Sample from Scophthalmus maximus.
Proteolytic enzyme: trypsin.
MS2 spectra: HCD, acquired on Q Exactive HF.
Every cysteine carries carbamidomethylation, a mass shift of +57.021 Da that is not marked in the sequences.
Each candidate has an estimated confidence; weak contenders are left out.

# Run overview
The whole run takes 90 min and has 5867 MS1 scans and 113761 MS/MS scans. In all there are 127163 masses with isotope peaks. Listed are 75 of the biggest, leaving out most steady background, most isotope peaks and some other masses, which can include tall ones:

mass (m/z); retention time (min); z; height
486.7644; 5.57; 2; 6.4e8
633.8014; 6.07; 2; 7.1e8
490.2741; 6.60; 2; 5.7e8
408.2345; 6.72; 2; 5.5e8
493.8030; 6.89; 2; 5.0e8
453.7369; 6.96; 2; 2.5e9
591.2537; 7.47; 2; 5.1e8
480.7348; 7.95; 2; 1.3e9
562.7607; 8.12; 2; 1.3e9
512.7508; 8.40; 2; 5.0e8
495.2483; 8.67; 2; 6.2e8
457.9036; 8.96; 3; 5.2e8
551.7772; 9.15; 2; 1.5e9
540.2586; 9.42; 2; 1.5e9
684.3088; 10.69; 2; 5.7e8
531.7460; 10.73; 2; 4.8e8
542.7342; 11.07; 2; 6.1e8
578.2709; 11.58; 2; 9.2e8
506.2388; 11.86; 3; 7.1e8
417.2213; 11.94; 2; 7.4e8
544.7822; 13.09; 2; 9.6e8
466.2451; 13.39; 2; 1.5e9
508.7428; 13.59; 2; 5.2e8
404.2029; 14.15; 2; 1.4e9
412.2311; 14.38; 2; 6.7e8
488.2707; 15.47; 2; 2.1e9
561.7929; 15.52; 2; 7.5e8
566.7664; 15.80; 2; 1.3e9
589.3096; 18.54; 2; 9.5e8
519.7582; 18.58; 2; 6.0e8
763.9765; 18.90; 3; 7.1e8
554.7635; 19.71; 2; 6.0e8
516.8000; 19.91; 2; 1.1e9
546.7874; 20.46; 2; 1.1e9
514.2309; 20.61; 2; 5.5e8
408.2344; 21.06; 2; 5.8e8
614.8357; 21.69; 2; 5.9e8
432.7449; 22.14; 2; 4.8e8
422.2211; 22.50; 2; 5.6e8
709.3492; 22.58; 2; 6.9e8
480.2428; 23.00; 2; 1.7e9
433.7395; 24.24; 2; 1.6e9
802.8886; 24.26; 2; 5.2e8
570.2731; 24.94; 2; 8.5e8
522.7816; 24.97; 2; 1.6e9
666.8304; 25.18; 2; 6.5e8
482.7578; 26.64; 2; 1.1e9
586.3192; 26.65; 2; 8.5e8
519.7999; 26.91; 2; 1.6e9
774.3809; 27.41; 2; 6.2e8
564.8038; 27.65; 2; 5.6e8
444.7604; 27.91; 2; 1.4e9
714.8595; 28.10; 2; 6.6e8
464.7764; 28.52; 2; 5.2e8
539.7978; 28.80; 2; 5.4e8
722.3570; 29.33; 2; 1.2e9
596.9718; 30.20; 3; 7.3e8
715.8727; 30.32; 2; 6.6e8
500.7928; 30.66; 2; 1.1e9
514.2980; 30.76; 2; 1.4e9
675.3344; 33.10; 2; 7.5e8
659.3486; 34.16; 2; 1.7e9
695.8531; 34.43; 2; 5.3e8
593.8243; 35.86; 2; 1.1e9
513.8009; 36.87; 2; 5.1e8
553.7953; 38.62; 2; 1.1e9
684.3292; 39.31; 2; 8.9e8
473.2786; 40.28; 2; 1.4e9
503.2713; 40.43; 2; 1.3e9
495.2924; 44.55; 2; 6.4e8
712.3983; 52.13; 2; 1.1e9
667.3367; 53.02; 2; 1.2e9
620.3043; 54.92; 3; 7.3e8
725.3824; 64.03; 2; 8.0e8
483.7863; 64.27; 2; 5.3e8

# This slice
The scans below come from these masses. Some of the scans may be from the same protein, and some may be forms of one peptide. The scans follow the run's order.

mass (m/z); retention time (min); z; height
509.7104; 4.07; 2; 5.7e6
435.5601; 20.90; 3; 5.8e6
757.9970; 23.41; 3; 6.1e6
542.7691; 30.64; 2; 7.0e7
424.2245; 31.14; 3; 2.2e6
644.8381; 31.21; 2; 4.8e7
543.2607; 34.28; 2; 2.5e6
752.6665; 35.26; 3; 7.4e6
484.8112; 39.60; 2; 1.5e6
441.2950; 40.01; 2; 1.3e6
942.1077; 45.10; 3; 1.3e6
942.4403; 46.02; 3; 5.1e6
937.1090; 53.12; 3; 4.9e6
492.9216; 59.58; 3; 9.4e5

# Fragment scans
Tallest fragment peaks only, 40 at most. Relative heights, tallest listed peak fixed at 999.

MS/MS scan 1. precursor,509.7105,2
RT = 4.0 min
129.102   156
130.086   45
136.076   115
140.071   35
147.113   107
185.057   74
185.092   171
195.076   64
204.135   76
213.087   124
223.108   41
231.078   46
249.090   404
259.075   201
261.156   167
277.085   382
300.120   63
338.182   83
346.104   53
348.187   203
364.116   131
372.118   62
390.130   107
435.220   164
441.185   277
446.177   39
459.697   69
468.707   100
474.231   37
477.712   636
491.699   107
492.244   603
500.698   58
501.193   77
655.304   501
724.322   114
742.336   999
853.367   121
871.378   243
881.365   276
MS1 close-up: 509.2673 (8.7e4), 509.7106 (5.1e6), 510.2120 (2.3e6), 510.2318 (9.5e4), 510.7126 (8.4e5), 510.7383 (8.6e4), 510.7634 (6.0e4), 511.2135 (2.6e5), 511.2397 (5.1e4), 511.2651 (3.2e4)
Proposed peptide: M(+15.99)ESYGSSGGK (0.99)
Protein: 2-oxoglutarate dehydrogenase complex component E1 (SMAX5B_015220, A0A2U9BWN3)
Marked peaks: 742.336 = y8, 477.712 = parent-CH4SO^2, 492.244 = y6, 655.304 = y7, 249.090 = a2, 277.085 = b2, 871.378 = y9, 348.187 = y4, 259.075 = b2-H2O, 261.156 = y3, 435.220 = y5, 129.102 = y1-H2O, 364.116 = b3, 213.087 = b2-CH4SO, 853.367 = y9-H2O, 136.076 = imm(Y), 724.322 = y8-H2O, 147.113 = y1, 501.193 = parent-NH3^2, 204.135 = y2, 300.120 = b3-CH4SO, 346.104 = b3-H2O, 130.086 = y1-NH3, 474.231 = y6-H2O

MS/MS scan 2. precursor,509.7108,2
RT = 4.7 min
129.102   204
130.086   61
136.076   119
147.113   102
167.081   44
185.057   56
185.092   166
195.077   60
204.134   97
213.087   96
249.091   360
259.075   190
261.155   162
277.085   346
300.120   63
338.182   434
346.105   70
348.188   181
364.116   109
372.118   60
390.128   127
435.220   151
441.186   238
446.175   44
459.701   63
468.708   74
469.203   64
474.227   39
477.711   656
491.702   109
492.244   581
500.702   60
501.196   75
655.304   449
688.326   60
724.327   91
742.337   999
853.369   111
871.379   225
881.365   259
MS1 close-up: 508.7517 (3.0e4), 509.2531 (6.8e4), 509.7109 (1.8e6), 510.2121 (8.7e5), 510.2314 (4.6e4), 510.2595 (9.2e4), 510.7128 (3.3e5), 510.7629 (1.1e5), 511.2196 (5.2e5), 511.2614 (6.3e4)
The same precursor as scan 1. Recurring here: that scan's y2, y3, y4, y5, y6, y7, y8 and y9.
Proposed peptide: M(+15.99)ESYGSSGGK (0.99)
Protein: 2-oxoglutarate dehydrogenase complex component E1 (SMAX5B_015220, A0A2U9BWN3)
Marked peaks: 742.337 = y8, 477.711 = parent-CH4SO^2, 492.244 = y6, 655.304 = y7, 249.091 = a2, 277.085 = b2, 871.379 = y9, 129.102 = y1-H2O, 259.075 = b2-H2O, 348.188 = y4, 261.155 = y3, 435.220 = y5, 136.076 = imm(Y), 853.369 = y9-H2O, 364.116 = b3, 147.113 = y1, 204.134 = y2, 213.087 = b2-CH4SO, 724.327 = y8-H2O, 501.196 = parent-NH3^2, 346.105 = b3-H2O, 300.120 = b3-CH4SO, 130.086 = y1-NH3, 500.702 = parent-H2O^2, 474.227 = y6-H2O

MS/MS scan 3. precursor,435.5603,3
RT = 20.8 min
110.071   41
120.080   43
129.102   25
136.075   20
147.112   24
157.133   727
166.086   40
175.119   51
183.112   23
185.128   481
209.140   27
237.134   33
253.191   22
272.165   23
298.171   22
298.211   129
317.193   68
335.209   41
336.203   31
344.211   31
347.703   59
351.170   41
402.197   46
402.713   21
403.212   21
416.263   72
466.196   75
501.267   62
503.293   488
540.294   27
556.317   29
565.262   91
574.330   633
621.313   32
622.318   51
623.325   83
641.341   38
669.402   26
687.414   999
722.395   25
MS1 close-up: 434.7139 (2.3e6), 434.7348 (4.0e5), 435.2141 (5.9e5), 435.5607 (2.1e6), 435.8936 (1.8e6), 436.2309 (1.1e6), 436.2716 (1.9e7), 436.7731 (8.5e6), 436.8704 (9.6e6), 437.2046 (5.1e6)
Proposed peptide: HVVFGTVVDGM(+15.99)K (0.90)
Protein: 2-oxoglutarate dehydrogenase complex component E1 (SMAX5B_015220, A0A2U9BWN3)
Marked peaks: 565.262 = y5, 623.325 = b6-H2O, 466.196 = y4, 501.267 = y5-CH4SO, 402.197 = y4-CH4SO, 120.080 = imm(F), 110.071 = imm(H), 351.170 = y3, 641.341 = b6, 237.134 = b2, 336.203 = b3, 540.294 = b5, 209.140 = a2, 722.395 = b7-H2O, 129.102 = y1-H2O, 147.112 = y1
Probably mixed in: AILASVAAR (2+), giving 175.119 = y1, 185.128 = b2, 298.211 = b3, 317.193 = y3, 416.263 = y4, 503.293 = y5, 574.330 = y6, 687.414 = y7

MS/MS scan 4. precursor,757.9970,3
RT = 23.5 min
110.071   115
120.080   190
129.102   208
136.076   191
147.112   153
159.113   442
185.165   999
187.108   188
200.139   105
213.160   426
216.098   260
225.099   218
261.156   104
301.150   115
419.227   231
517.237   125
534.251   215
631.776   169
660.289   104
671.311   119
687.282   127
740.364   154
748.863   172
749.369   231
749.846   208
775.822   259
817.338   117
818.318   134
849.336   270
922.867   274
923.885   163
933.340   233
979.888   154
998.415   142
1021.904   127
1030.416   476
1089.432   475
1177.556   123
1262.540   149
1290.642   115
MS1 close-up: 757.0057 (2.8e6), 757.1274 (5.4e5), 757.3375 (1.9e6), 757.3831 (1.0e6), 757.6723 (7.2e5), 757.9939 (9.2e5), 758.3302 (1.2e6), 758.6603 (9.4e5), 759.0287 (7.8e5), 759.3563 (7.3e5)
Proposed peptide: VITNFM(+15.99)CQGGDFTNHN(+0.98)GTGGK (0.98)
Protein: 2-oxoglutarate dehydrogenase complex component E1 (SMAX5B_015220, A0A2U9BWN3)
Marked peaks: 185.165 = a2, 1030.416 = y19^2, 213.160 = b2, 922.867 = y17^2, 849.336 = y16^2, 216.098 = internal TN, 775.822 = y15^2, 419.227 = y5, 534.251 = y6, 129.102 = y1-H2O, 120.080 = imm(F), 187.108 = y2-NH3, 631.776 = y13^2, 979.888 = y18^2, 147.112 = y1, 1262.540 = y13, 998.415 = y19-CH4SO^2, 687.282 = y14-NH3^2, 1021.904 = y19-NH3^2, 517.237 = y10^2, 671.311 = y7, 817.338 = y16-CH4SO^2, 110.071 = imm(H), 261.156 = y3

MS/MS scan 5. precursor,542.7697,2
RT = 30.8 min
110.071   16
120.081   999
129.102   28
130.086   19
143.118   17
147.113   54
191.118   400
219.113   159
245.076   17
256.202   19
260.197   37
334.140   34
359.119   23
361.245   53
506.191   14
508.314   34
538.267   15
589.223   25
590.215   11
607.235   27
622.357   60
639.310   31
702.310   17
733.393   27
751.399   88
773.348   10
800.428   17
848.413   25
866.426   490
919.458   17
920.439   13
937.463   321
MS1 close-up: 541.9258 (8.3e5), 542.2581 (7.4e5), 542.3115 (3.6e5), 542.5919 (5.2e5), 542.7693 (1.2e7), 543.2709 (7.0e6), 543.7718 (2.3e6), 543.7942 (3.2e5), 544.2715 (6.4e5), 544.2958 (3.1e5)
Proposed peptide: FADENFTLK (0.99)
Protein: 2-oxoglutarate dehydrogenase complex component E1 (SMAX5B_015220, A0A2U9BWN3)
Marked peaks: 120.081 = imm(F), 866.426 = y7, 191.118 = a2, 937.463 = y8, 219.113 = b2, 751.399 = y6, 622.357 = y5, 147.113 = y1, 361.245 = y3, 260.197 = y2, 508.314 = y4, 334.140 = b3, 129.102 = y1-H2O, 733.393 = y6-H2O, 848.413 = y7-H2O, 359.119 = internal DEN, 130.086 = y1-NH3, 919.458 = y8-H2O, 245.076 = internal DE, 506.191 = internal DENF, 920.439 = y8-NH3

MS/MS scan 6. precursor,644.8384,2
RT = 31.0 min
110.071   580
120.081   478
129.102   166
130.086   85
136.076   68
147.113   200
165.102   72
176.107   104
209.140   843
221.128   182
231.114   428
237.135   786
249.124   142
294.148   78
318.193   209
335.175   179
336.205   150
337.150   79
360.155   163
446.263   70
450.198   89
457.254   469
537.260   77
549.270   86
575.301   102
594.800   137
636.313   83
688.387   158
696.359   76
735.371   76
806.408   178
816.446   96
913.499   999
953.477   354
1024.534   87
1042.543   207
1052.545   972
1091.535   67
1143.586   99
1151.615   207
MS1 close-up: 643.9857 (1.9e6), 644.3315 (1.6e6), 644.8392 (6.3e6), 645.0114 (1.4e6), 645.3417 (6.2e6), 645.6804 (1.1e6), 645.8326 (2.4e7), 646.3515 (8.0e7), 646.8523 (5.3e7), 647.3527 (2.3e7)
Relative to scan 3, this peptide measures about 16.00 Da lighter. Shared peaks include that scan's b2, b3 and y1. Moved by the same mass: scan 3's y3 to 335.175, y4 to 450.198, y5 to 549.270.
Proposed peptide: HVVFGTVVDGMK (0.99)
Protein: 2-oxoglutarate dehydrogenase complex component E1 (SMAX5B_015220, A0A2U9BWN3)
Marked peaks: 1052.545 = y10, 209.140 = a2, 237.135 = b2, 110.071 = imm(H), 120.081 = imm(F), 953.477 = y9, 318.193 = b3-H2O, 1151.615 = y11, 147.113 = y1, 335.175 = y3, 806.408 = y8, 129.102 = y1-H2O, 336.205 = b3, 450.198 = y4, 549.270 = y5, 130.086 = y1-NH3

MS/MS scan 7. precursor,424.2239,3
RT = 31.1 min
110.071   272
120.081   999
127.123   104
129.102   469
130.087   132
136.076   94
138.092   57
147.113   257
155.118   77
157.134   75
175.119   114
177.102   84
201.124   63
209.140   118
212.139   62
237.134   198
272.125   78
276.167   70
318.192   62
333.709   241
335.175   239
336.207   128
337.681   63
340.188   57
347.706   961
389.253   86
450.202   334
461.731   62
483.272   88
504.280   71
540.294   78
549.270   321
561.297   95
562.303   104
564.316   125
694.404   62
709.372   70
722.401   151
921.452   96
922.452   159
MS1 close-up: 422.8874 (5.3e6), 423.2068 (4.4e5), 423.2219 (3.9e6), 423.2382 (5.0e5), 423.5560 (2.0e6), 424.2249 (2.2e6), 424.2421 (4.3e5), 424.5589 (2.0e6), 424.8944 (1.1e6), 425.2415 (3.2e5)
Against scan 6, this peptide measures about 18.01 Da lighter. Recurring here: that scan's b2, b3, y1, y3, y4 and y5.
Proposed peptide: HVVFGT(-18.01)VVDGMK (0.85)
Protein: 2-oxoglutarate dehydrogenase complex component E1 (SMAX5B_015220, A0A2U9BWN3)
Marked peaks: 120.081 = imm(F), 129.102 = y1-H2O, 450.202 = y4, 549.270 = y5, 110.071 = imm(H), 147.113 = y1, 335.175 = y3, 237.134 = b2, 722.401 = b7, 130.087 = y1-NH3, 336.207 = b3, 209.140 = a2, 483.272 = b4, 540.294 = b5, 272.125 = internal VDG, 694.404 = a7, 318.192 = b3-H2O

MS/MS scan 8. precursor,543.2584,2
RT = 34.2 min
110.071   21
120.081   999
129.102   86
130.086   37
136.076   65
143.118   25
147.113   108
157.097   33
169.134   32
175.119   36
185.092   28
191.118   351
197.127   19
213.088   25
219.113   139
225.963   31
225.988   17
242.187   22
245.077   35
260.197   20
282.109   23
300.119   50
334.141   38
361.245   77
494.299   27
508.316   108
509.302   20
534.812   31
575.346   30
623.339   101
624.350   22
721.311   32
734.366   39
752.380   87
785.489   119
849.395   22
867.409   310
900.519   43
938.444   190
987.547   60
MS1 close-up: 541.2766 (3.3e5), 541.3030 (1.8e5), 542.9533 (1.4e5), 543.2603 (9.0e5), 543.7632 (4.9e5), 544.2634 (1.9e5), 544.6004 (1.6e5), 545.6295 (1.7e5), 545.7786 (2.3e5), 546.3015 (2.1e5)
Compared with scan 5, this peptide measures about 0.98 Da heavier. Shared peaks include scan 5's b2, b3, y1, y2, y3 and y4. Moved by the same mass: that scan's y5 to 623.339, y6 to 752.380, y7 to 867.409, y8 to 938.444.
Proposed peptide: FADEN(+0.98)FTLK (0.99)
Protein: 2-oxoglutarate dehydrogenase complex component E1 (SMAX5B_015220, A0A2U9BWN3)
Marked peaks: 120.081 = imm(F), 191.118 = a2, 867.409 = y7, 938.444 = y8, 219.113 = b2, 147.113 = y1, 508.316 = y4, 623.339 = y5, 752.380 = y6, 129.102 = y1-H2O, 361.245 = y3, 734.366 = y6-H2O, 334.141 = b3, 130.086 = y1-NH3, 245.077 = internal DE, 242.187 = y2-H2O, 849.395 = y7-H2O, 260.197 = y2

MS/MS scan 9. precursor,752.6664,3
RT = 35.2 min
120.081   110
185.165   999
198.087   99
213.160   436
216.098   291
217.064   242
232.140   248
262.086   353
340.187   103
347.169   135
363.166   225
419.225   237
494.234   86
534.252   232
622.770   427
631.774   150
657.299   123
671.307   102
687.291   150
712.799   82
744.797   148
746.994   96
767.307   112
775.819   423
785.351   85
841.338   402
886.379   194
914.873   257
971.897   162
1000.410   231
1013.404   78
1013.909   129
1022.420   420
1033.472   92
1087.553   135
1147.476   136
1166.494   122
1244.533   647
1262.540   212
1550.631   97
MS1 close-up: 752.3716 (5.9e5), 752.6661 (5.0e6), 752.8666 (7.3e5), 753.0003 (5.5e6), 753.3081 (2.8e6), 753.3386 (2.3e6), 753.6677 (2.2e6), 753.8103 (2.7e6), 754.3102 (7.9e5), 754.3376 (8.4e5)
Relative to scan 4, the neutral mass is about 15.99 Da lighter. The peaks in common include that scan's b2, y5, y6, y7, y13, y13^2 and y15^2. Shifted by that mass, divided by the ion's charge: scan 4's y16^2 to 841.338, y17^2 to 914.873, y18^2 to 971.897, y19^2 to 1022.420.
Proposed peptide: VITNFMCQGGDFTNHN(+0.98)GTGGK (0.98)
Protein: 2-oxoglutarate dehydrogenase complex component E1 (SMAX5B_015220, A0A2U9BWN3)
Marked peaks: 185.165 = a2, 1244.533 = y13-H2O, 213.160 = b2, 622.770 = y13-H2O^2, 775.819 = y15^2, 1022.420 = y19^2, 841.338 = y16^2, 216.098 = internal TN, 914.873 = y17^2, 419.225 = y5, 534.252 = y6, 363.166 = internal TNF, 1262.540 = y13, 971.897 = y18^2, 631.774 = y13^2, 687.291 = y14-NH3^2, 1013.909 = y19-NH3^2, 767.307 = y15-NH3^2, 120.081 = imm(F), 671.307 = y7, 198.087 = internal TN-H2O, 1550.631 = y15, 746.994 = parent-NH3^3, 1033.472 = y10, 785.351 = y8, 1013.404 = y19-H2O^2

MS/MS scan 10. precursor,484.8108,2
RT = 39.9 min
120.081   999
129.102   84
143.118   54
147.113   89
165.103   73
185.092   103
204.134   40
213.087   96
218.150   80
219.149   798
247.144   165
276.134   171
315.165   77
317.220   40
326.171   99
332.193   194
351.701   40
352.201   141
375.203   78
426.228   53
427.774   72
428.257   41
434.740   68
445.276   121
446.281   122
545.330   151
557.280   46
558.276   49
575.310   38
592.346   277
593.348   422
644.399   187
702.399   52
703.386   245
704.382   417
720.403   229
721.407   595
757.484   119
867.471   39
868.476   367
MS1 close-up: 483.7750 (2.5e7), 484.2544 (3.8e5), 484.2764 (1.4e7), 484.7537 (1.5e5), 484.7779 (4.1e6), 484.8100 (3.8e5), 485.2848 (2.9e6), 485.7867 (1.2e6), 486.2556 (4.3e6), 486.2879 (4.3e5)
Proposed peptide: SPLLLINAK (0.85)
Protein: SH2 domain-containing protein (lcp2a, A0A8D3AHB1)
Marked peaks: 332.193 = y3, 445.276 = y4, 185.092 = b2, 147.113 = y1, 129.102 = y1-H2O, 218.150 = y2, 315.165 = y3-NH3
Probably mixed in: DPLVVELGK (2+), giving 204.134 = y2, 213.087 = b2, 317.220 = y3, 326.171 = b3, 545.330 = y5, 644.399 = y6, 757.484 = y7

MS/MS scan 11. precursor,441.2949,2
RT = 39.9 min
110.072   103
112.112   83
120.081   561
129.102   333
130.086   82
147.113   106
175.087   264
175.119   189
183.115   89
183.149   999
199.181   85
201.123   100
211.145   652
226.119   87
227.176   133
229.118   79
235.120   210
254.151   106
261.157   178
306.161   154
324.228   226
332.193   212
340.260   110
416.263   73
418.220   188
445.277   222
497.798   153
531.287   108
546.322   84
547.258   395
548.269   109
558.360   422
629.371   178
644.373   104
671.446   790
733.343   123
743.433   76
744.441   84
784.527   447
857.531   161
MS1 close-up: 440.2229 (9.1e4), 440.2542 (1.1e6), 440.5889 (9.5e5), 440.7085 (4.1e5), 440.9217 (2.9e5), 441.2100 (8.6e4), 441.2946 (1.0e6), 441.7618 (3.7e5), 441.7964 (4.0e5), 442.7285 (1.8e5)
Proposed peptide: PLILLANK (0.90)
Marked peaks: 183.149 = a2, 671.446 = y6, 211.145 = b2, 784.527 = y7, 558.360 = y5, 129.102 = y1-H2O, 324.228 = b3, 445.277 = y4, 332.193 = y3, 261.157 = y2, 227.176 = internal LI, 340.260 = internal LIL, 147.113 = y1, 199.181 = internal LI-CO, 130.086 = y1-NH3

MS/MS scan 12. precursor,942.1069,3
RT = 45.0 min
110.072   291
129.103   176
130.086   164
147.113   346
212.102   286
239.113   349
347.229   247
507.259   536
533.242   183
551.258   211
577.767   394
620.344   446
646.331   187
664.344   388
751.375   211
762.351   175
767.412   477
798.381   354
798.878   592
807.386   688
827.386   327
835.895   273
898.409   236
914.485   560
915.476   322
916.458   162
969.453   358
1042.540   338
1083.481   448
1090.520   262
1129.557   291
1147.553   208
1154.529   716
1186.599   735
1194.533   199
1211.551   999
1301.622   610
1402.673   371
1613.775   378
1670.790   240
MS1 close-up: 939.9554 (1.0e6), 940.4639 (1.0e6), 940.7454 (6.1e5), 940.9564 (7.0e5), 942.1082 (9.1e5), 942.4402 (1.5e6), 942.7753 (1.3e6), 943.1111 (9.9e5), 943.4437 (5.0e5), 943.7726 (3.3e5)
Proposed peptide: HTGPGTLSM(+15.99)ANAGPNTN(+0.98)GSQFFLCTVK (0.99)
Protein: 2-oxoglutarate dehydrogenase complex component E1 (SMAX5B_015220, A0A2U9BWN3)
Marked peaks: 1211.551 = b13, 1186.599 = y10, 1154.529 = b12, 807.386 = y14^2, 1301.622 = y11, 798.878 = y14-NH3^2, 914.485 = y7, 507.259 = y4, 767.412 = y6, 1083.481 = b11, 620.344 = y5, 577.767 = b12^2, 664.344 = b7, 1613.775 = y14, 1402.673 = y12, 969.453 = b10, 798.381 = y14-H2O^2, 239.113 = b2, 147.113 = y1, 1042.540 = y8, 827.386 = y15-NH3^2, 110.072 = imm(H), 212.102 = internal PN, 835.895 = y15^2, 347.229 = y3, 1670.790 = y15, 898.409 = b9, 551.258 = b6, 751.375 = b8, 1147.553 = b13-CH4SO, 1194.533 = b13-NH3, 646.331 = b7-H2O, 533.242 = b6-H2O, 129.103 = y1-H2O, 762.351 = b16^2, 130.086 = y1-NH3

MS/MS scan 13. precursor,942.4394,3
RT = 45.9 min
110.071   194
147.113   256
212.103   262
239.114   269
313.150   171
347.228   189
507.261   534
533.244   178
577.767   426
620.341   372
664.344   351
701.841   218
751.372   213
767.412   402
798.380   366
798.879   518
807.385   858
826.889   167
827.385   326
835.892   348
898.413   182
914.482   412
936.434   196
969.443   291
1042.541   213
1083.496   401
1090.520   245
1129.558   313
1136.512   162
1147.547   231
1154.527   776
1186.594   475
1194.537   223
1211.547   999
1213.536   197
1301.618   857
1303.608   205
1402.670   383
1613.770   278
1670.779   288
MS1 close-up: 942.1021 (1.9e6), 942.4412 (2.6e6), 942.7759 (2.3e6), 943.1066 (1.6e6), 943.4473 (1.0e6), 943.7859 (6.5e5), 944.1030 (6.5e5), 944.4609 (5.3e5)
Proposed peptide: HTGPGTLSM(+15.99)ANAGPNTN(+0.98)GSQFFLCTVK selected as M+1 (0.90)
Protein: 2-oxoglutarate dehydrogenase complex component E1 (SMAX5B_015220, A0A2U9BWN3)
Marked peaks: 1211.547 = b13, 807.385 = y14^2, 1301.618 = y11, 1154.527 = b12, 507.261 = y4, 798.879 = y14-NH3^2, 1186.594 = y10, 577.767 = b12^2, 914.482 = y7, 767.412 = y6, 1083.496 = b11, 1402.670 = y12, 620.341 = y5, 798.380 = y14-H2O^2, 664.344 = b7, 835.892 = y15^2, 827.385 = y15-NH3^2, 1129.558 = y9, 969.443 = b10, 1670.779 = y15, 1613.770 = y14, 239.114 = b2, 212.103 = internal PN, 147.113 = y1, 1090.520 = b12-CH4SO, 1147.547 = b13-CH4SO, 1194.537 = b13-NH3, 701.841 = y12^2, 1042.541 = y8, 751.372 = b8, 936.434 = parent-NH3^3, 110.071 = imm(H), 347.228 = y3, 898.413 = b9, 533.244 = b6-H2O, 313.150 = internal PNT, 826.889 = y15-H2O^2, 1136.512 = b12-H2O

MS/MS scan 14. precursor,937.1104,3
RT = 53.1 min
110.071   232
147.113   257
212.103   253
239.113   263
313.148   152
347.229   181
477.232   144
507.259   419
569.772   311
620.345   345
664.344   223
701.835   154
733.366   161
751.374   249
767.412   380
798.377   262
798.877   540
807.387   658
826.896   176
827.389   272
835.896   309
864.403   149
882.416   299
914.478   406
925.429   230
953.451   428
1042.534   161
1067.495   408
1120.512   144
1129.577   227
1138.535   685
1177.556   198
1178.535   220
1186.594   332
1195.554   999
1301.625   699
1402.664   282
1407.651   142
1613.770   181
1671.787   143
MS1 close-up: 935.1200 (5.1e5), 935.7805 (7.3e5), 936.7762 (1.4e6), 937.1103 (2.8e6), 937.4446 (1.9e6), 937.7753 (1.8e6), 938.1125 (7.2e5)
Proposed peptide: HTGPGTLSMANAGPNTN(+0.98)GSQFFLCTVK selected as M+1 (0.90)
Protein: 2-oxoglutarate dehydrogenase complex component E1 (SMAX5B_015220, A0A2U9BWN3)
Marked peaks: 1195.554 = b13, 1301.625 = y11, 1138.535 = b12, 807.387 = y14^2, 798.877 = y14-NH3^2, 953.451 = b10, 507.259 = y4, 1067.495 = b11, 914.478 = y7, 767.412 = y6, 620.345 = y5, 1186.594 = y10, 569.772 = b12^2, 835.896 = y15^2, 882.416 = b9, 1402.664 = y12, 827.389 = y15-NH3^2, 239.113 = b2, 798.377 = y14-H2O^2, 147.113 = y1, 212.103 = internal PN, 751.374 = b8, 110.071 = imm(H), 1129.577 = y9, 664.344 = b7, 1178.535 = b13-NH3, 1177.556 = b13-H2O, 1613.770 = y14, 347.229 = y3, 826.896 = y15-H2O^2, 1042.534 = y8, 733.366 = b8-H2O, 701.835 = y12^2, 313.148 = internal PNT, 864.403 = b9-H2O, 1120.512 = b12-H2O, 477.232 = b10^2

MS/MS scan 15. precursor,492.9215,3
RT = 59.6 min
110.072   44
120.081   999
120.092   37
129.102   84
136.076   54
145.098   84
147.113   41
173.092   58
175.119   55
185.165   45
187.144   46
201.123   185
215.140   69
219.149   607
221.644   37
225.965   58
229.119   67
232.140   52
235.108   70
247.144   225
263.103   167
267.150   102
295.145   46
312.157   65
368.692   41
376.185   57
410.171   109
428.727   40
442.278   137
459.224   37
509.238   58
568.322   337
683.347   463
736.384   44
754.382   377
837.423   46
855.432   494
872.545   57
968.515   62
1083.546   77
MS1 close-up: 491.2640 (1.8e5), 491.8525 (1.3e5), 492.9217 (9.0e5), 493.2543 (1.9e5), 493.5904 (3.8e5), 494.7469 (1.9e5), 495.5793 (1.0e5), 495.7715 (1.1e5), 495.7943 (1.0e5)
Proposed peptide: VFFDITADGS(-18.01)PIGR (0.85)
Protein: 2-oxoglutarate dehydrogenase complex component E1 (SMAX5B_015220, A0A2U9BWN3)
Marked peaks: 120.081 = imm(F), 219.149 = a2, 855.432 = y9, 683.347 = y7, 754.382 = y8, 568.322 = y6, 247.144 = b2, 201.123 = internal DI-CO, 263.103 = internal FD, 442.278 = y4, 410.171 = internal FFD, 267.150 = internal FF-CO, 145.098 = internal TA-CO, 1083.546 = y11, 235.108 = internal FD-CO, 215.140 = internal IT, 229.119 = internal DI, 968.515 = y10, 173.092 = internal TA, 509.238 = b4, 376.185 = internal FDI, 175.119 = y1, 232.140 = y2, 837.423 = y9-H2O, 295.145 = internal FF, 187.144 = internal IT-CO, 736.384 = y8-H2O, 368.692 = y8-H2O^2, 221.644 = y4^2

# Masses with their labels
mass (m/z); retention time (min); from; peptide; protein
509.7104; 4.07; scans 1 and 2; M(+15.99)ESYGSSGGK; 2-oxoglutarate dehydrogenase complex component E1 (A0A2U9BWN3)
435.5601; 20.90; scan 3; HVVFGTVVDGM(+15.99)K; 2-oxoglutarate dehydrogenase complex component E1 (A0A2U9BWN3)
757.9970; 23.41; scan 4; VITNFM(+15.99)CQGGDFTNHN(+0.98)GTGGK; 2-oxoglutarate dehydrogenase complex component E1 (A0A2U9BWN3)
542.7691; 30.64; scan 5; FADENFTLK; 2-oxoglutarate dehydrogenase complex component E1 (A0A2U9BWN3)
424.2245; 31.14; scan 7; HVVFGT(-18.01)VVDGMK; 2-oxoglutarate dehydrogenase complex component E1 (A0A2U9BWN3)
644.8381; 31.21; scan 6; HVVFGTVVDGMK; 2-oxoglutarate dehydrogenase complex component E1 (A0A2U9BWN3)
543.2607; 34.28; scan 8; FADEN(+0.98)FTLK; 2-oxoglutarate dehydrogenase complex component E1 (A0A2U9BWN3)
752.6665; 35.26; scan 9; VITNFMCQGGDFTNHN(+0.98)GTGGK; 2-oxoglutarate dehydrogenase complex component E1 (A0A2U9BWN3)
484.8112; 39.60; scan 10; SPLLLINAK; lcp2a
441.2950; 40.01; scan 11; PLILLANK; -
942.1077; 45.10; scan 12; HTGPGTLSM(+15.99)ANAGPNTN(+0.98)GSQFFLCTVK; 2-oxoglutarate dehydrogenase complex component E1 (A0A2U9BWN3)
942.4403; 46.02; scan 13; HTGPGTLSM(+15.99)ANAGPNTN(+0.98)GSQFFLCTVK selected as M+1; 2-oxoglutarate dehydrogenase complex component E1 (A0A2U9BWN3)
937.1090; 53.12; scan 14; HTGPGTLSMANAGPNTN(+0.98)GSQFFLCTVK selected as M+1; 2-oxoglutarate dehydrogenase complex component E1 (A0A2U9BWN3)
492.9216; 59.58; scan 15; VFFDITADGS(-18.01)PIGR; 2-oxoglutarate dehydrogenase complex component E1 (A0A2U9BWN3)

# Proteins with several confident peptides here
- Scans 1, 2, 3, 4, 5, 6, 7, 8, 9, 12, 13, 14 and 15: 6 peptides of 2-oxoglutarate dehydrogenase complex component E1 (SMAX5B_015220, A0A2U9BWN3). These scans cover residues 1757-1770, 1807-1827, 1834-1869, 1877-1888 and 1893-1902 of its 1915 residues.